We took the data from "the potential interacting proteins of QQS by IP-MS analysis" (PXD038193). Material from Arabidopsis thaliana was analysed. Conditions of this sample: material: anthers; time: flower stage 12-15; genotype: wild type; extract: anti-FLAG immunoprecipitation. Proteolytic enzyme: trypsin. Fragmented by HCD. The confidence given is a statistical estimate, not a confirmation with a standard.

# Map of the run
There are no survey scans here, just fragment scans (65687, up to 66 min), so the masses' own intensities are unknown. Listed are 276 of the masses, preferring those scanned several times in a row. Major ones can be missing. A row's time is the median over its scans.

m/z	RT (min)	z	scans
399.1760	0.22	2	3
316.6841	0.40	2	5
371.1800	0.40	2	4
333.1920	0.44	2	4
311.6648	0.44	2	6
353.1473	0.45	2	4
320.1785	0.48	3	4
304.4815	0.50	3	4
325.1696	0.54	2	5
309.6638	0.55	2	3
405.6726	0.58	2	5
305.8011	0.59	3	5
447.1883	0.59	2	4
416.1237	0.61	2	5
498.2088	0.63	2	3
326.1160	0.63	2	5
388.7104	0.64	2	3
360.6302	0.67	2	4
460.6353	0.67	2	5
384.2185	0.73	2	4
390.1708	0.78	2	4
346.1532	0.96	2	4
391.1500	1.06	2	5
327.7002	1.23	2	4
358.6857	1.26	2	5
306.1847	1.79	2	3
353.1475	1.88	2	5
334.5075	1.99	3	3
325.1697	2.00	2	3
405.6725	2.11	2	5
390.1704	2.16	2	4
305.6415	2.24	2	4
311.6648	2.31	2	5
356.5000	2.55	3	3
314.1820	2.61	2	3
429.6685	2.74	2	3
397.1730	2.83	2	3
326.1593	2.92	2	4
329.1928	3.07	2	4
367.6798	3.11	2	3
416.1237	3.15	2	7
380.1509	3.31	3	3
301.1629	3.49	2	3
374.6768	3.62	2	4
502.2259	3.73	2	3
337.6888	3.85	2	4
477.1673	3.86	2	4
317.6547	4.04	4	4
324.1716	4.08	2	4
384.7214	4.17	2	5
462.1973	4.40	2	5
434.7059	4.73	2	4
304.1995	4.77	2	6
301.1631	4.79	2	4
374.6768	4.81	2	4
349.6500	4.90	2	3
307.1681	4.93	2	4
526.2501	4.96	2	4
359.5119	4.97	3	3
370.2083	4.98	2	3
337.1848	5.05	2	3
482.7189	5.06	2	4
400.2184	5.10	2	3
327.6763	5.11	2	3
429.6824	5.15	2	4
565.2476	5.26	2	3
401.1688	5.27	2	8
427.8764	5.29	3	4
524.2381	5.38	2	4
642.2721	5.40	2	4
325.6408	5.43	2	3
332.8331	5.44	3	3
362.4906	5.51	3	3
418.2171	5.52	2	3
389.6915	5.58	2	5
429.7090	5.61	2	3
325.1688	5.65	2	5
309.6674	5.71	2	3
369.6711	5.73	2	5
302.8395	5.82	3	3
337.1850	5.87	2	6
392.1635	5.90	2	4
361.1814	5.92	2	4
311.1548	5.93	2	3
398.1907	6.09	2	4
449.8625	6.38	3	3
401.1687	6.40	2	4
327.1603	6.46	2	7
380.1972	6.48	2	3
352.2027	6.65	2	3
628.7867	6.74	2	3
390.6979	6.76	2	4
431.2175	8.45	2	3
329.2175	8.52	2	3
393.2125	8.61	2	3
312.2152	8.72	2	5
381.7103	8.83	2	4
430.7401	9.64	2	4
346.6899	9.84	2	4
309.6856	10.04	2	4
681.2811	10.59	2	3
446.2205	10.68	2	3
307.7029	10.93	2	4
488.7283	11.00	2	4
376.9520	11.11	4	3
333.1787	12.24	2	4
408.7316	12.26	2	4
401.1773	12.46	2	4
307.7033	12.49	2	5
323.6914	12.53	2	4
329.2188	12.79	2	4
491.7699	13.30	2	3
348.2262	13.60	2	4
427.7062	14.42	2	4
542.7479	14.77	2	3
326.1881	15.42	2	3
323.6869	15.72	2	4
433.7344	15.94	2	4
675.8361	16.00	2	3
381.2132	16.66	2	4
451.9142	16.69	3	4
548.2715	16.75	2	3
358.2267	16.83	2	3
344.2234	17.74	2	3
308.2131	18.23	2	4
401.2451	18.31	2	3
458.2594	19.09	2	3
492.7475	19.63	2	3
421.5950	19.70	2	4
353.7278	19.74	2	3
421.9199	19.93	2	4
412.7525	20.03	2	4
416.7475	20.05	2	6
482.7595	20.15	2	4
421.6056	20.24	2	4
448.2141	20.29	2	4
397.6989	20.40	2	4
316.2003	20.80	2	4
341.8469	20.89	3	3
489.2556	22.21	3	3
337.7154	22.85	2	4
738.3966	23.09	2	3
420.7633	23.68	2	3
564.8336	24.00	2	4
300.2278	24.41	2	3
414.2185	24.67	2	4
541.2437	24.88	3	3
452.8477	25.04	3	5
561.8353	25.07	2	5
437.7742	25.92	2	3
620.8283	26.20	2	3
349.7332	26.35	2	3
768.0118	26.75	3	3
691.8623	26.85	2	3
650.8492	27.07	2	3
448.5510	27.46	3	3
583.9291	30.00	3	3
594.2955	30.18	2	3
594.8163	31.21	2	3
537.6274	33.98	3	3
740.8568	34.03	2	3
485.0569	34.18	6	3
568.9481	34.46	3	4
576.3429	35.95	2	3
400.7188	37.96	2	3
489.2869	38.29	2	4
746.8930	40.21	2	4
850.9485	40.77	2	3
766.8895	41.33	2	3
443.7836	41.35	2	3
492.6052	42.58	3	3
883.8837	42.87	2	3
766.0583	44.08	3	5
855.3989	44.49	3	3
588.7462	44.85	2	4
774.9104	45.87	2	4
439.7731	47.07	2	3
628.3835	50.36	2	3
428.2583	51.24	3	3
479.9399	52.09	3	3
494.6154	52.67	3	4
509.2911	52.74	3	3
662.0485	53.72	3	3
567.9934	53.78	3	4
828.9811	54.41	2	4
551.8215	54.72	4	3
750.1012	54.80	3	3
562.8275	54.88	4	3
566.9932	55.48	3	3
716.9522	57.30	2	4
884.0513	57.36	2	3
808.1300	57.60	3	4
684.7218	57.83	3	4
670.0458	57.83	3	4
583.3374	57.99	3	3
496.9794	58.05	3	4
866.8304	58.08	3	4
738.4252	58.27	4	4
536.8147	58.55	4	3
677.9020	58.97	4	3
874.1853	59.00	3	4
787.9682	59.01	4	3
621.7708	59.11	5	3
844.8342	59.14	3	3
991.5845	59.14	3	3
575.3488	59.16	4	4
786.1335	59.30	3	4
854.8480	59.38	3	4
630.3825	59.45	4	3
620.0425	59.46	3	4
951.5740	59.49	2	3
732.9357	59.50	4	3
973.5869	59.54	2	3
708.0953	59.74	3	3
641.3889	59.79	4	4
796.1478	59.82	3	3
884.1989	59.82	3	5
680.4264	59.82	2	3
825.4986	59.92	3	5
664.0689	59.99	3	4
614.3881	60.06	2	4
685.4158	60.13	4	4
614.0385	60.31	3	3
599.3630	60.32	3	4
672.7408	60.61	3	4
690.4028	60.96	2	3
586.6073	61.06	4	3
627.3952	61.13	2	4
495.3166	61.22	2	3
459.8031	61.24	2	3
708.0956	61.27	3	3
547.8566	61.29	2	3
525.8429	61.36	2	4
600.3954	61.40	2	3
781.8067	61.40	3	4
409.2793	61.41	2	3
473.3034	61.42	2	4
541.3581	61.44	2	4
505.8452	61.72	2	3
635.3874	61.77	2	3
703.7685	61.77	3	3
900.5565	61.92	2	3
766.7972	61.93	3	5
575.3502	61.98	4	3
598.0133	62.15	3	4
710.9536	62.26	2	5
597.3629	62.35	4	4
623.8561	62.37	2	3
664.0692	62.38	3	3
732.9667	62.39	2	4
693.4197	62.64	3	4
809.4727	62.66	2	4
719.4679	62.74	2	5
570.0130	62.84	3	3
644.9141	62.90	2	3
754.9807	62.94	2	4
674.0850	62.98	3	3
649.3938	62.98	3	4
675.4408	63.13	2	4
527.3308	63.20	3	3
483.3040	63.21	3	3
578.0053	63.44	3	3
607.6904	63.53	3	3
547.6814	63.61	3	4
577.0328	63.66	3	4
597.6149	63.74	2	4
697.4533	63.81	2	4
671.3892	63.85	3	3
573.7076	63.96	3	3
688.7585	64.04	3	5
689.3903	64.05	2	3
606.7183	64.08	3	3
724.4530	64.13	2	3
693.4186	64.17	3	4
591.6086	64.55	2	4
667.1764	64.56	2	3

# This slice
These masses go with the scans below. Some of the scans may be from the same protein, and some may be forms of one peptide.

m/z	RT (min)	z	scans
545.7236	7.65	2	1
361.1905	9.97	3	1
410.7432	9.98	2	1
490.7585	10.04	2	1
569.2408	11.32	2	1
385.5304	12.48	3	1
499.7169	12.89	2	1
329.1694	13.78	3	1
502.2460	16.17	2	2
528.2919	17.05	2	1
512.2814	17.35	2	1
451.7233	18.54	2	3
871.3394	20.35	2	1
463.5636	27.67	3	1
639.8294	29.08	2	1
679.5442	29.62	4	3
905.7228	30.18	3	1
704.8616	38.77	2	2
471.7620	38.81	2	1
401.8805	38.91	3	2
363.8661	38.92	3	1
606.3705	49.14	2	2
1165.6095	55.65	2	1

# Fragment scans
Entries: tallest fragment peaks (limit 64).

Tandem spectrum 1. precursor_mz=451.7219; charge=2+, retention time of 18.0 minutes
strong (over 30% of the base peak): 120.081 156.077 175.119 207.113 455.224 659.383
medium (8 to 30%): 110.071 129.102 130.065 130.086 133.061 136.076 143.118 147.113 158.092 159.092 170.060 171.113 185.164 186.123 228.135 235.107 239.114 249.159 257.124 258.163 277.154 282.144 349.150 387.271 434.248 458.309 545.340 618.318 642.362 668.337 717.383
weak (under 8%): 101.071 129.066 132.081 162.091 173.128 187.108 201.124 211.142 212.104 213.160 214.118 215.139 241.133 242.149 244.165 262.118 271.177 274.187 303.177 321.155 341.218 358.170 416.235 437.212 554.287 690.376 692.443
Candidates:
* SFNVPTTH (firm)
Source protein: Pathogenesis-related thaumatin superfamily protein (At2g28790, A0A1P8B068)
Matched peaks:
ion	m/z
Imm-H	110.071
Imm-F	120.081
y1	156.077
a2	207.113
b2	235.107
y2-H2O	239.114
y2	257.124
a3	321.155
b3	349.150
y3	358.170
y4-H2O	437.212
y4	455.224
y5	554.287
y6	668.337

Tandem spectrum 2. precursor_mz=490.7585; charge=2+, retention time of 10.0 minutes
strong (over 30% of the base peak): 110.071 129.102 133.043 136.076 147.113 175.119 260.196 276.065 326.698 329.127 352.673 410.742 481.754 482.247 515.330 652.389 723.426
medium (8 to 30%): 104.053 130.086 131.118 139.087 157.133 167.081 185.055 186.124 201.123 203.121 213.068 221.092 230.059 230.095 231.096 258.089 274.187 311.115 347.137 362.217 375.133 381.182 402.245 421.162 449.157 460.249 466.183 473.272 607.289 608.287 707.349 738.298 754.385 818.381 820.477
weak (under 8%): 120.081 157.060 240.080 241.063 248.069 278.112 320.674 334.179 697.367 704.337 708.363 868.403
Candidates:
* C[Carbamidomethyl]PAHLQVR (firm)
Source protein: Pathogenesis-related thaumatin superfamily protein (At2g28790, A0A1P8B068)
Matched peaks:
ion	m/z
Imm-H	110.071
a1	133.043
y1	175.119
a2	230.095
b2-H2O	240.080
b2	258.089
y2	274.187
b3-H2O	311.115
y5++	326.698
b3	329.127
y6++	362.217
y3	402.245
y7++	410.742
b4	466.183
prec-H2O++	481.754
prec-NH3++	482.247
y4	515.330
y5	652.389
y6	723.426
y7	820.477

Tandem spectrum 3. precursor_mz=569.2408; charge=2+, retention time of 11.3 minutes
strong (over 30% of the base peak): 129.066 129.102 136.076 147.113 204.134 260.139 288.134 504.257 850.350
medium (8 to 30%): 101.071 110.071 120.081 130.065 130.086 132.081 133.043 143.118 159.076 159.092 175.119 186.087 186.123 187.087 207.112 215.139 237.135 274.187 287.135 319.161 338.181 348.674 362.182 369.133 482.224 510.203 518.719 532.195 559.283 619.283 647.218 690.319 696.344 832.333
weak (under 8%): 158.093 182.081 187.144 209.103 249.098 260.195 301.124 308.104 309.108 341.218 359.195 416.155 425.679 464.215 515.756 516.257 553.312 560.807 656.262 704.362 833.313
Candidates:
* TWC[Carbamidomethyl]AHYN[Deamidated]GK (firm)
Source protein: Pathogenesis-related thaumatin superfamily protein (At2g28790, A0A1P8B068)
Matched peaks:
ion	m/z
Imm-H	110.071
y1-H2O	129.102
y1-NH3	130.086
Imm-C(cam)	133.043
Imm-Y	136.076
y1	147.113
Imm-W	159.092
y2-H2O	186.123
y2	204.134
internal AH	209.103
a2	260.139
b2	288.134
y3	319.161
internal C[Carbamidomethyl]AH	369.133
internal HYN[Deamidated]	416.155
y7++	425.679
y4-H2O	464.215
y4	482.224
y8-NH3++	510.203
y8++	518.719
internal C[Carbamidomethyl]AHY	532.195
y5	619.283
b5	656.262
y6	690.319
y7	850.350

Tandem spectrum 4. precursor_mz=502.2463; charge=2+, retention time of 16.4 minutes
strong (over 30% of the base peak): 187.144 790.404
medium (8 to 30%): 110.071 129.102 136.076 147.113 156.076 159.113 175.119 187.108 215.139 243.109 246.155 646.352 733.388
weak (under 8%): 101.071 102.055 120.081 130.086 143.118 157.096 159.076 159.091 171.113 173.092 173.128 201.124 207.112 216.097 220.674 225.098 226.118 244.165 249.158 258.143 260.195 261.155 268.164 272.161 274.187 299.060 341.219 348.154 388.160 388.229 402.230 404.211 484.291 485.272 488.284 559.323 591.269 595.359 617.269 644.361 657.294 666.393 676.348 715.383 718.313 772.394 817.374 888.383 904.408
Candidates:
* VSVTNPYSH (good)
Source protein: Probable desiccation-related protein LEA14 (LEA14, O03983)
Matched peaks:
ion	m/z
Imm-H	110.071
Imm-Y	136.076
y1	156.076
a2	159.113
b2	187.108
y2-H2O	225.098
y2	243.109
b3-H2O	268.164
internal PYS	348.154
y3-H2O	388.160
y5	617.269
y6	718.313
y7	817.374
y8	904.408

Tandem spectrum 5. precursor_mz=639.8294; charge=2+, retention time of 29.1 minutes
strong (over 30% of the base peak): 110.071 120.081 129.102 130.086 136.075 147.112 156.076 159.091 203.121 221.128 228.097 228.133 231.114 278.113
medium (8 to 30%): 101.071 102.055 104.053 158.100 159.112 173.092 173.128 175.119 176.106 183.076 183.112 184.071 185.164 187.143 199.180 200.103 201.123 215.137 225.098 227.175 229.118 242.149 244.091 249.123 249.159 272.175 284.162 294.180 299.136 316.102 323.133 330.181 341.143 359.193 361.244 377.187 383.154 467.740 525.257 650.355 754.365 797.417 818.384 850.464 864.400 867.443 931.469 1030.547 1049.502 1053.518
Candidates:
* FTVIDEQGEIK (good)
Source protein: D-ribulose kinase (XK1, Q8L794)
Matched peaks:
ion	m/z
Imm-Q	101.071
Imm-E	102.055
Imm-F	120.081
y1-H2O	129.102
y1-NH3	130.086
y1	147.112
a2	221.128
b2-H2O	231.114
b2	249.123
b3-H2O	330.181
y7	818.384
y8	931.469
y9	1030.547

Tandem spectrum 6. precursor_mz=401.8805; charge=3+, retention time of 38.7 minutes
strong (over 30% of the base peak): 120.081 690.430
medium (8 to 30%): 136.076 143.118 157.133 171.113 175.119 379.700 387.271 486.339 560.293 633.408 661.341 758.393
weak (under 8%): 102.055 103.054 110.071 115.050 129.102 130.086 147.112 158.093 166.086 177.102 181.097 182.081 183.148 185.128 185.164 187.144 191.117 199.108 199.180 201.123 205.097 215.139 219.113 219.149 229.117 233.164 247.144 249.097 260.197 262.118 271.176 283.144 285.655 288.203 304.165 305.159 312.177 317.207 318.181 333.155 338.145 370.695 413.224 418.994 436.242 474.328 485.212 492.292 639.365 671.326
Candidates:
* GGFALPTFTHR (firm)
Source protein: Pathogenesis-related thaumatin superfamily protein (At2g28790, A0A1P8B068)
Matched peaks:
ion	m/z
Imm-H	110.071
b2	115.050
Imm-F	120.081
internal AL-CO	157.133
y1-NH3	158.093
internal PT-CO	171.113
y1	175.119
internal GF-CO	177.102
internal PT-H2O	181.097
internal AL	185.128
internal FA-CO	191.117
internal PT	199.108
internal GF	205.097
internal FA	219.113
b3	262.118
a4	305.159
y2	312.177
b4	333.155
y6-H2O++	370.695
y6++	379.700
y3	413.224
y7++	436.242
y4	560.293
y5	661.341
y6	758.393

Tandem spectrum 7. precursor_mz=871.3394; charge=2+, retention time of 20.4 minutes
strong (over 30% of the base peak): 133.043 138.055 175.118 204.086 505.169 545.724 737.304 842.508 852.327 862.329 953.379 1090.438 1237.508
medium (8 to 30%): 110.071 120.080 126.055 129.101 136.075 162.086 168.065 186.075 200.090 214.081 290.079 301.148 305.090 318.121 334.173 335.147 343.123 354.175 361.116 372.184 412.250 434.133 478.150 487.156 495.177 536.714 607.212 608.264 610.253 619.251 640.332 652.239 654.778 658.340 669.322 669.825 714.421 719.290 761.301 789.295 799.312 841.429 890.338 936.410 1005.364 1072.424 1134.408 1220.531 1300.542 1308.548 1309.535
Candidates:
* SGC[Carbamidomethyl]EAFHTDELC[Carbamidomethyl]C[Carbamidomethyl]R (firm)
Source protein: Pathogenesis-related thaumatin superfamily protein (At2g28790, A0A1P8B068)
Matched peaks:
ion	m/z
Imm-H	110.071
Imm-F	120.080
Imm-C(cam)	133.043
y1	175.118
internal C[Carbamidomethyl]E	290.079
b3	305.090
y2-NH3	318.121
y2	335.147
internal C[Carbamidomethyl]EA	361.116
b4	434.133
y3-NH3	478.150
b5-H2O	487.156
y3	495.177
b5	505.169
y8-H2O++	536.714
y8++	545.724
y4	608.264
y9-H2O++	610.253
y9++	619.251
b6	652.239
y10++	654.778
y11++	719.290
y5	737.304
a7	761.301
b7	789.295
y12++	799.312
y6	852.327
prec-H2O++	862.329
b8	890.338
y7	953.379
b9	1005.364
y8-H2O	1072.424
y8	1090.438
b10	1134.408
y9	1237.508
y10	1308.548

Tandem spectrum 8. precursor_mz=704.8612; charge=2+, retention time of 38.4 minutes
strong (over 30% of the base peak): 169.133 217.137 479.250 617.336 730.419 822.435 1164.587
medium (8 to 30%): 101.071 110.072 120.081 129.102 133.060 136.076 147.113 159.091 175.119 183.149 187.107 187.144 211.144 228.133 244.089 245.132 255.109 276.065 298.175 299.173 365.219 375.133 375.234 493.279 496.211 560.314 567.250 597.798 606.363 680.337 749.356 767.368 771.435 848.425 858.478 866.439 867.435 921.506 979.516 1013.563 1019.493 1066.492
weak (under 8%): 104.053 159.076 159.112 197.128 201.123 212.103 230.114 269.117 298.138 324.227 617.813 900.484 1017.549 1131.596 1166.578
Candidates:
* LMGGEVSELQFAK (firm)
Source protein: Signal recognition particle subunit SRP54, chloroplastic (FFC, P37107)
Matched peaks:
ion	m/z
Imm-Q	101.071
Imm-M	104.053
Imm-F	120.081
y1-H2O	129.102
y1	147.113
y2-NH3	201.123
a2	217.137
b2	245.132
y3	365.219
internal MGGE	375.133
y4	493.279
y5	606.363
y7	822.435
y8	921.506
y11	1164.587

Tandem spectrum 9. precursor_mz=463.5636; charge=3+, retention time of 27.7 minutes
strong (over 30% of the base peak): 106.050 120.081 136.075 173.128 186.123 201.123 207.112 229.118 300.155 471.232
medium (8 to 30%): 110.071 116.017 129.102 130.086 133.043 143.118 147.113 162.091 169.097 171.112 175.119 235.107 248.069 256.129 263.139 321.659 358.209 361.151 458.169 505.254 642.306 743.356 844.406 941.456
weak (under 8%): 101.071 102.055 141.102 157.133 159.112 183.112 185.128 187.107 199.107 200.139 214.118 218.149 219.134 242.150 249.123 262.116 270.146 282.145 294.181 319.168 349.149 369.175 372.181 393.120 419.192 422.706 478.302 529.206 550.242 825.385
Compared with scan 1, this peptide measures about 486.24 Da heavier. Shared peaks include scan 1's b2 and b3. Shifted by that mass: that scan's y1 to 642.306 (y5 here), y2 to 743.356 (y6 here), y3 to 844.406 (y7 here), y4 to 941.456 (y8 here).
Candidates:
* SFNVPTTHWSGR (firm)
Source protein: Pathogenesis-related thaumatin superfamily protein (At2g28790, A0A1P8B068)
Matched peaks:
ion	m/z
Imm-H	110.071
Imm-F	120.081
y1	175.119
a2	207.112
b2	235.107
internal PTT-H2O	282.145
internal PTT	300.155
y3	319.168
y5++	321.659
b3	349.149
y6++	372.181
y7++	422.706
y8++	471.232
y4	505.254
y5	642.306
y6	743.356
y7	844.406
y8	941.456

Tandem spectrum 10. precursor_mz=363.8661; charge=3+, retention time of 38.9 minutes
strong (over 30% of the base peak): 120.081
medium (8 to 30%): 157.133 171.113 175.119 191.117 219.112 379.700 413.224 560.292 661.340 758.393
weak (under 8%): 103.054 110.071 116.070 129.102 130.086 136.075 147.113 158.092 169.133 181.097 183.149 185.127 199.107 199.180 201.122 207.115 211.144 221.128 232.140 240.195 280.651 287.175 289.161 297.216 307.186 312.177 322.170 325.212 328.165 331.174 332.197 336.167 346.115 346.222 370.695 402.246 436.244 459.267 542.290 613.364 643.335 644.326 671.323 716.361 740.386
Compared with scan 6, the neutral mass is about 114.04 Da lighter. Recurring here: that scan's y1, y2, y3, y4, y5, y6, y6++ and y7++. Shifted by that mass: scan 6's b4 to 219.112 (b2 here).
Candidates:
* FALPTFTHR (firm)
Source protein: Pathogenesis-related thaumatin superfamily protein (At2g28790, A0A1P8B068)
Matched peaks:
ion	m/z
Imm-H	110.071
Imm-F	120.081
internal AL-CO	157.133
y1-NH3	158.092
internal PT-CO	171.113
y1	175.119
internal PT-H2O	181.097
internal LP-CO	183.149
internal AL	185.127
a2	191.117
internal PT	199.107
y3++	207.115
internal LP	211.144
b2	219.112
y4++	280.651
y2	312.177
y5-H2O++	322.170
y5++	331.174
b3	332.197
y6-H2O++	370.695
y6++	379.700
y3	413.224
y7++	436.244
y4	560.292
y5-H2O	643.335
y5	661.340
y6-H2O	740.386
y6	758.393

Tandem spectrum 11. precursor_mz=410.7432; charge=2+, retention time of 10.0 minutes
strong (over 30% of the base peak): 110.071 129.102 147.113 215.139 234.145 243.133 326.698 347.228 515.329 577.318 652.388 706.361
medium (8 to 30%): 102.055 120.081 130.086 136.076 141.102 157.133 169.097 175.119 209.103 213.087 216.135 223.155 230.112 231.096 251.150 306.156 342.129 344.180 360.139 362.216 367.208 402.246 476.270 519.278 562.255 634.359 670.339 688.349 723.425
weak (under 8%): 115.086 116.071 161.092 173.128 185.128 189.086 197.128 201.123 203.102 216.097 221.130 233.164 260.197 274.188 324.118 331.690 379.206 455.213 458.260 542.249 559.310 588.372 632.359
Compared with scan 2, this peptide measures about 160.03 Da lighter. The peaks in common include scan 2's y1, y2, y3, y4, y5, y5++, y6 and y6++. Moved by the same mass: that scan's b3 to 169.097 (b2 here), b4 to 306.156 (b3 here).
Candidates:
* PAHLQVR (firm)
Source protein: Pathogenesis-related thaumatin superfamily protein (At2g28790, A0A1P8B068)
Matched peaks:
ion	m/z
Imm-H	110.071
a2	141.102
b2	169.097
y1	175.119
y2	274.188
b3	306.156
y5++	326.698
y6++	362.216
internal HLQ	379.206
y3	402.246
y4	515.329
y5	652.388
y6	723.425

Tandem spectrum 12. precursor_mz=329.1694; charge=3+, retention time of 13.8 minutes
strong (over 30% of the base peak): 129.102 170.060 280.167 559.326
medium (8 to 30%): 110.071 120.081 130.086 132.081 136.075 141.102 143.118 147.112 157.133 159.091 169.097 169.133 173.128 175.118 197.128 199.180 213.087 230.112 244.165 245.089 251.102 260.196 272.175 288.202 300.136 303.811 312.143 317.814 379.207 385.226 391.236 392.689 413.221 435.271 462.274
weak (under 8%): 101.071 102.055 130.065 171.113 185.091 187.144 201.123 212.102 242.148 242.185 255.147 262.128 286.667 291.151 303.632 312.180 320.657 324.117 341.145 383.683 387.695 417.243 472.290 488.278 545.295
Candidates:
* NPSDHFLR (good)
Source protein: ABC transporter G family member 11 (ABCG11, Q8RXN0) (or a close relative)
Matched peaks:
ion	m/z
Imm-H	110.071
Imm-F	120.081
y1	175.118
b2	212.102
y4++	286.667
y2	288.202
y7+++	291.151
y6++	387.695
y3	435.271

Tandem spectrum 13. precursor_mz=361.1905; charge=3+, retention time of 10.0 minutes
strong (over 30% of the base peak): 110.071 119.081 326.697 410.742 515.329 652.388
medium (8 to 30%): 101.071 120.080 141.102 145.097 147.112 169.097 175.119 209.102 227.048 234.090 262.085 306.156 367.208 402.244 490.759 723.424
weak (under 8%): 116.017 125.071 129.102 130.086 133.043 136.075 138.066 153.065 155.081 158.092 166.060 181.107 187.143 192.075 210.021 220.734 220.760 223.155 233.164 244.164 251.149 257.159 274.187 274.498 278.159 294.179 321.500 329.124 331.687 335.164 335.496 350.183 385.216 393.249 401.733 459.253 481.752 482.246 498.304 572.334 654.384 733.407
Compared with scan 2, this peptide measures about 101.05 Da heavier. Recurring here: that scan's y1, y2, y3, y4, y5, y5++, y6 and y7++.
Candidates:
* TC[Carbamidomethyl]PAHLQVR (firm)
Source protein: Pathogenesis-related thaumatin superfamily protein (At2g28790, A0A1P8B068)
Matched peaks:
ion	m/z
Imm-Q	101.071
Imm-H	110.071
Imm-C(cam)	133.043
internal PA-CO	141.102
y1-NH3	158.092
internal PA	169.097
y1	175.119
internal AH-CO	181.107
internal AH	209.102
internal HL-CO	223.155
a2	234.090
internal HL	251.149
y2-NH3	257.159
b2	262.085
y2	274.187
internal PAH	306.156
y5++	326.697
internal C[Carbamidomethyl]PA	329.124
y3-NH3	385.216
y3	402.244
y7++	410.742
y8-NH3++	482.246
y8++	490.759
y4-NH3	498.304
y4	515.329
y5	652.388
y6	723.424

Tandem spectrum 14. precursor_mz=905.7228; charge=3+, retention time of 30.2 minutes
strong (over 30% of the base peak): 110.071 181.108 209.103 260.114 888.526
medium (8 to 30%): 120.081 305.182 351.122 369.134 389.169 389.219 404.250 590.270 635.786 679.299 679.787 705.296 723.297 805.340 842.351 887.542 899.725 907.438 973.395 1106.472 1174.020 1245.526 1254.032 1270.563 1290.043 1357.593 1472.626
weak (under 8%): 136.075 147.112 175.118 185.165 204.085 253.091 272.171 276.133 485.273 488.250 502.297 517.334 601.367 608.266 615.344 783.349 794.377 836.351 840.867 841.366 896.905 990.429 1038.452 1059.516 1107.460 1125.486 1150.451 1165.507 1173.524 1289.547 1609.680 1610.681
Candidates:
* HAC[Carbamidomethyl]PSSFTFAHDSPSLMHDC[Carbamidomethyl]ASPR (firm)
Source protein: Pathogenesis-related thaumatin superfamily protein (At2g28790, A0A1P8B068)
Matched peaks:
ion	m/z
Imm-H	110.071
Imm-F	120.081
y1	175.118
a2	181.108
b2	209.103
internal HD	253.091
y2	272.171
b3-H2O	351.122
b3	369.134
y5	590.270
y11++	635.786
y12++	679.299
b12++	679.787
y6	705.296
b13++	723.297
y14++	805.340
y22+++	836.351
y15++	840.867
y15++ isotope	841.366
y7	842.351
prec-H2O+++	899.725
y8	973.395
y18++	1038.452
b10	1106.472
y20++	1125.486
y21-NH3++	1165.507
y21++	1174.020
y22-NH3++	1245.526
y22++	1254.032
y11	1270.563
y23++	1289.547
y23++ isotope	1290.043
y12	1357.593
y13	1472.626
y14	1609.680
y14 isotope	1610.681

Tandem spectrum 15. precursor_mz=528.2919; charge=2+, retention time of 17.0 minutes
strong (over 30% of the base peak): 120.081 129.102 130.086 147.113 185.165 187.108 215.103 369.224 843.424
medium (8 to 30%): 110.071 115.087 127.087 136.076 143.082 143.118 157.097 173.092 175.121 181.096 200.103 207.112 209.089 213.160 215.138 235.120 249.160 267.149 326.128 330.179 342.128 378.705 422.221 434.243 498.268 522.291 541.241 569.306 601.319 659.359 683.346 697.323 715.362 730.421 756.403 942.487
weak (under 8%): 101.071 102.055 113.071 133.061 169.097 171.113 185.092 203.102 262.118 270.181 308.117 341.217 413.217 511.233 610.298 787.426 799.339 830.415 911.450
Candidates:
* LVGANPDEIK (firm)
Source protein: Thioredoxin-like protein CXXS1 (CXXS1, Q8LDI5)
Matched peaks:
ion	m/z
Imm-E	102.055
y1-H2O	129.102
y1-NH3	130.086
y1	147.113
a2	185.165
b2	213.160
b3	270.181
b4	341.217
internal PDE	342.128
y5	601.319
y6	715.362
y8	843.424
y9	942.487

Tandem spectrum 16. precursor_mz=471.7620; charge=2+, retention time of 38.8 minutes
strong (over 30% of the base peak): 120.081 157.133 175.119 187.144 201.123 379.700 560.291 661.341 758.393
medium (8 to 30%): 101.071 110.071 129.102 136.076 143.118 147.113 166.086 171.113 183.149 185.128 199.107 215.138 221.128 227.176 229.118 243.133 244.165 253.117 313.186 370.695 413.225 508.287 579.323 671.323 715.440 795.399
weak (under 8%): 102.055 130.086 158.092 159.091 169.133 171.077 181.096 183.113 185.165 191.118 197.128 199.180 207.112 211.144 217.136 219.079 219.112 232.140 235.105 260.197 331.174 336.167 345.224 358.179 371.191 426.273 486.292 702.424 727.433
Against scan 10, this peptide measures about 147.07 Da lighter. The peaks in common include that scan's y1, y3, y4, y5, y5++, y6 and y6++. Shifted by that mass: scan 10's b3 to 185.128 (b2 here).
Candidates:
* ALPTFTHR (firm)
Source protein: Pathogenesis-related thaumatin superfamily protein (At2g28790, A0A1P8B068)
Matched peaks:
ion	m/z
Imm-H	110.071
Imm-F	120.081
a2	157.133
y1-NH3	158.092
internal PT-CO	171.113
y1	175.119
internal PT-H2O	181.096
internal LP-CO	183.149
b2	185.128
internal PT	199.107
internal LP	211.144
y5++	331.174
y6-H2O++	370.695
y6-NH3++	371.191
y6++	379.700
y3	413.225
y4	560.291
y5	661.341
y6	758.393

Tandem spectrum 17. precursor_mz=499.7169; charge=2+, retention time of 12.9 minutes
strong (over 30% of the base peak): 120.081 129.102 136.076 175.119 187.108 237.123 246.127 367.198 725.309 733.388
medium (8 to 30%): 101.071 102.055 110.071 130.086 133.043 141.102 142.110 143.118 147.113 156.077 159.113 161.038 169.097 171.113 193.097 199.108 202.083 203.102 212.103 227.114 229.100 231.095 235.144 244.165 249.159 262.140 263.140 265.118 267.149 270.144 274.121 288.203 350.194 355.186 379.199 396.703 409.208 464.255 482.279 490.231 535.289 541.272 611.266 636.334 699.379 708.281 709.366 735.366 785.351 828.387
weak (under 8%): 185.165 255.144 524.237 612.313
Candidates:
* C[Carbamidomethyl]INSDFDK (firm)
Source protein: ABC transporter G family member 11 (ABCG11, Q8RXN0)
Matched peaks:
ion	m/z
Imm-F	120.081
y1-H2O	129.102
y1-NH3	130.086
a1	133.043
y1	147.113
a2	246.127
y2	262.140
b2	274.121
y3	409.208
y4	524.237
y5	611.266
y6-NH3	708.281
y6	725.309

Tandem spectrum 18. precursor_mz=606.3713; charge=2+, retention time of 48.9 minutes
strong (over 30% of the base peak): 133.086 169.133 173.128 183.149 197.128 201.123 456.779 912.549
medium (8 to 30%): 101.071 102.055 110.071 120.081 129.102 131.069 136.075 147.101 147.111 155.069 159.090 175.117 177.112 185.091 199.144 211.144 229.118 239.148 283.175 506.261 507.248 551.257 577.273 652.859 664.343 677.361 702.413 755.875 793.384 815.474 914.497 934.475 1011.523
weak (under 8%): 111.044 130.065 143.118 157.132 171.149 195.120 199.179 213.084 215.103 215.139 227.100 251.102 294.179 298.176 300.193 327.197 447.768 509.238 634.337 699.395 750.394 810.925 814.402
Candidates: no reliable match

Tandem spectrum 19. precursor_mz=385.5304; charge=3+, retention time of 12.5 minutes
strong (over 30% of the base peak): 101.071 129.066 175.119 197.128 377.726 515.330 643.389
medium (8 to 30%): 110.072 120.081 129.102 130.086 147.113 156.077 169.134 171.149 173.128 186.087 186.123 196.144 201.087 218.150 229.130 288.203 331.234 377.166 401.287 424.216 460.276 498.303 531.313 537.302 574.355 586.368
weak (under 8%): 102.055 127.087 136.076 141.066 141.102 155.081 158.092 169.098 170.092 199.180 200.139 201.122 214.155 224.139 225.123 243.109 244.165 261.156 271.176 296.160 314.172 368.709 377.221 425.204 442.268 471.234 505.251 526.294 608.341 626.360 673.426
Candidates:
* NVPTTHWSGR (speculative)
* DSQDPNPLIR (speculative)
The evidence is split between these peptides.
Source protein: Pathogenesis-related thaumatin superfamily protein (At2g28790, A0A1P8B068), if the peptide is right
Matched peaks (top candidate):
ion	m/z
Imm-H	110.072
y1-NH3	158.092
y1	175.119
a2	186.123
y8++	471.234
y4	505.251

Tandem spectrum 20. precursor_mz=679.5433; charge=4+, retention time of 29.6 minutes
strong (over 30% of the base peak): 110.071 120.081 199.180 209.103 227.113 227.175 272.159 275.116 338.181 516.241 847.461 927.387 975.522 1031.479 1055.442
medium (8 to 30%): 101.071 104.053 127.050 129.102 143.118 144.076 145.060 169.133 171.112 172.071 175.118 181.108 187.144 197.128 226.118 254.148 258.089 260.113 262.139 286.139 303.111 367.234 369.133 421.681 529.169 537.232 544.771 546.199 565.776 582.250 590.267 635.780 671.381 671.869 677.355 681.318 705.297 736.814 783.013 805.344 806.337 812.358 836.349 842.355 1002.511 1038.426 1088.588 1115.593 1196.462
Same neutral mass as scan 14, at another charge. Shared peaks include scan 14's b3, y1, y5, y6, y7, y11++, y14++ and y22+++.
Candidates:
* HAC[Carbamidomethyl]PSSFTFAHDSPSLMHDC[Carbamidomethyl]ASPR (good)
Source protein: Pathogenesis-related thaumatin superfamily protein (At2g28790, A0A1P8B068)
Matched peaks:
ion	m/z
Imm-M	104.053
Imm-H	110.071
Imm-F	120.081
y1	175.118
a2	181.108
b2	209.103
b3	369.133
y7++	421.681
y14+++	537.232
y5	590.267
y11++	635.780
y6	705.297
y13++	736.814
y21+++	783.013
y14++	805.344
b15-H2O++	806.337
y22+++	836.349
y7	842.355

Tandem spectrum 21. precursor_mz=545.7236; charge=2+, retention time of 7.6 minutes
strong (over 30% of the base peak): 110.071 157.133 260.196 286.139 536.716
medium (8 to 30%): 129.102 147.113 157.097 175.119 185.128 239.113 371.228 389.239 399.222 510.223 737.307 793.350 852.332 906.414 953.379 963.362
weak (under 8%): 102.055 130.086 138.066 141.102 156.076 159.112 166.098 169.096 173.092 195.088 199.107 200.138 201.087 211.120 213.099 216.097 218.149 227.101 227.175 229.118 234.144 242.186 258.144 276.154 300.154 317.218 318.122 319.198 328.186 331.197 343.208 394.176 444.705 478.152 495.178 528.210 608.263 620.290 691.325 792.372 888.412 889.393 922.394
Compared with scan 7, this peptide measures about 651.23 Da lighter. Shared peaks include scan 7's y1, y3, y4, y5, y6 and y7. Shifted by that mass: that scan's b8 to 239.113 (b2 here).
Candidates:
* HTDELC[Carbamidomethyl]C[Carbamidomethyl]R (firm)
Source protein: Pathogenesis-related thaumatin superfamily protein (At2g28790, A0A1P8B068)
Matched peaks:
ion	m/z
Imm-E	102.055
Imm-H	110.071
y1	175.119
a2	211.120
b2	239.113
y2-NH3	318.122
y3-NH3	478.152
y3	495.178
prec-H2O++	536.716
y4	608.263
y5	737.307
y6	852.332
y7	953.379

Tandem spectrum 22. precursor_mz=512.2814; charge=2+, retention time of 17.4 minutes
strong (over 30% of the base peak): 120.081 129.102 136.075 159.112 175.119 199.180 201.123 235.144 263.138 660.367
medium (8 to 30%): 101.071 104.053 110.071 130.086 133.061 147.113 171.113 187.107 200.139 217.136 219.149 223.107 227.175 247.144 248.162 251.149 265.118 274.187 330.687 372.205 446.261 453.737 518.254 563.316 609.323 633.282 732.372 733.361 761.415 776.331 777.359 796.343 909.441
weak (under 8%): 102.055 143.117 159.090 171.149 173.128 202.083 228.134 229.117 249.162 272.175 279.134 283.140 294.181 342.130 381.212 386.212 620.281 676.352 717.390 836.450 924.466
Candidates:
* VYTPSTSLR (good)
Source protein: hypothetical protein (AXX17_At1g70610, A0A178WJJ9)
Matched peaks:
ion	m/z
Imm-Y	136.075
y1	175.119
a2	235.144
b2	263.138
y6++	330.687
y7-H2O++	372.205
y7++	381.212
y8-H2O++	453.737
y5	563.316
y6	660.367
y7	761.415

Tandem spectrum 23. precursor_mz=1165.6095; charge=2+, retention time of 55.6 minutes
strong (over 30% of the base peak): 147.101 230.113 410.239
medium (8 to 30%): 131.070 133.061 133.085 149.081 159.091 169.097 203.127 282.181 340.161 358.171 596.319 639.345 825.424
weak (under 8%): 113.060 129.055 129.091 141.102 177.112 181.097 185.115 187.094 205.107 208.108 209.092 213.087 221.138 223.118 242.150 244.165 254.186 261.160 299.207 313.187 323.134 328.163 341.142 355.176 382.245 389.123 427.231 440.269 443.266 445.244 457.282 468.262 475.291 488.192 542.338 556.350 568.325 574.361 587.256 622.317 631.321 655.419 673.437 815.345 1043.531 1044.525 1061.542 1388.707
Candidates:
* LFLTVVNNC[Carbamidomethyl]PFTVWPAIQPN (firm)
Source protein: Pathogenesis-related thaumatin superfamily protein (At2g28790, A0A1P8B068)
Matched peaks:
ion	m/z
y1	133.061
internal PA-CO	141.102
Imm-W	159.091
internal PA	169.097
y2-NH3	213.087
y2	230.113
internal IQ	242.150
b2	261.160
internal PAI	282.181
internal VVN	313.187
internal VNN	328.163
y3-H2O	340.161
y3-NH3	341.142
internal WPA	355.176
y3	358.171
internal NNC[Carbamidomethyl]	389.123
internal PAIQ	410.239
internal VVNN	427.231
internal PFTV	445.244
b4-H2O	457.282
internal WPAI	468.262
b4	475.291
internal VNNC[Carbamidomethyl]	488.192
b5-H2O	556.350
b5	574.361
y6-NH3	622.317
internal PFTVW	631.321
y6	639.345
b6-H2O	655.419
y7	825.424
b9-H2O	1043.531
b9-NH3	1044.525
b9	1061.542
b12-H2O	1388.707

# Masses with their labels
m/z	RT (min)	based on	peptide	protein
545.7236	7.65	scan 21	HTDELC[Carbamidomethyl]C[Carbamidomethyl]R	Pathogenesis-related thaumatin superfamily protein (A0A1P8B068)
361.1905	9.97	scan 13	TC[Carbamidomethyl]PAHLQVR	Pathogenesis-related thaumatin superfamily protein (A0A1P8B068)
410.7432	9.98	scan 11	PAHLQVR	Pathogenesis-related thaumatin superfamily protein (A0A1P8B068)
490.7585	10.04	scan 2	C[Carbamidomethyl]PAHLQVR	Pathogenesis-related thaumatin superfamily protein (A0A1P8B068)
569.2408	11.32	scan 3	TWC[Carbamidomethyl]AHYN[Deamidated]GK	Pathogenesis-related thaumatin superfamily protein (A0A1P8B068)
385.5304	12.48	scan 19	NVPTTHWSGR (only a guess)	Pathogenesis-related thaumatin superfamily protein (A0A1P8B068), if the peptide is right
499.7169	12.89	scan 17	C[Carbamidomethyl]INSDFDK	ABCG11
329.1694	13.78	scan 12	NPSDHFLR	ABCG11 (or a close relative)
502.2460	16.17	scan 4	VSVTNPYSH	LEA14
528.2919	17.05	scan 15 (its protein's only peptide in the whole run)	LVGANPDEIK	CXXS1 (rests on one peptide)
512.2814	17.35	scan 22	VYTPSTSLR	hypothetical protein (A0A178WJJ9)
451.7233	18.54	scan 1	SFNVPTTH	Pathogenesis-related thaumatin superfamily protein (A0A1P8B068)
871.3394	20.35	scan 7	SGC[Carbamidomethyl]EAFHTDELC[Carbamidomethyl]C[Carbamidomethyl]R	Pathogenesis-related thaumatin superfamily protein (A0A1P8B068)
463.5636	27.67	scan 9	SFNVPTTHWSGR	Pathogenesis-related thaumatin superfamily protein (A0A1P8B068)
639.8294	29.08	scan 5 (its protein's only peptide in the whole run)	FTVIDEQGEIK	XK1 (rests on one peptide)
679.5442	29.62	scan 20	HAC[Carbamidomethyl]PSSFTFAHDSPSLMHDC[Carbamidomethyl]ASPR	Pathogenesis-related thaumatin superfamily protein (A0A1P8B068)
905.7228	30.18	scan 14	HAC[Carbamidomethyl]PSSFTFAHDSPSLMHDC[Carbamidomethyl]ASPR	Pathogenesis-related thaumatin superfamily protein (A0A1P8B068)
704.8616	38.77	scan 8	LMGGEVSELQFAK	FFC
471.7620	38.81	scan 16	ALPTFTHR	Pathogenesis-related thaumatin superfamily protein (A0A1P8B068)
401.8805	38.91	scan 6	GGFALPTFTHR	Pathogenesis-related thaumatin superfamily protein (A0A1P8B068)
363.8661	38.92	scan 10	FALPTFTHR	Pathogenesis-related thaumatin superfamily protein (A0A1P8B068)
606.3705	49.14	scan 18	unknown	-
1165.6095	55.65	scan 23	LFLTVVNNC[Carbamidomethyl]PFTVWPAIQPN	Pathogenesis-related thaumatin superfamily protein (A0A1P8B068)

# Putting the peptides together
- Scans 1, 2, 3, 6, 7, 9, 10, 11, 13, 14, 16, 20, 21 and 23: 13 peptides of Pathogenesis-related thaumatin superfamily protein (At2g28790, A0A1P8B068). These scans cover residues 52-71, 80-102, 107-115, 191-199, 210-223 and 243-266 of its 274 residues. Scan 19 may belong here too.
- Scans 12 and 17: 2 peptides of ABC transporter G family member 11 (ABCG11, Q8RXN0). These scans cover residues 296-311 of its 703 residues. 1 of the peptides could also come from a close relative.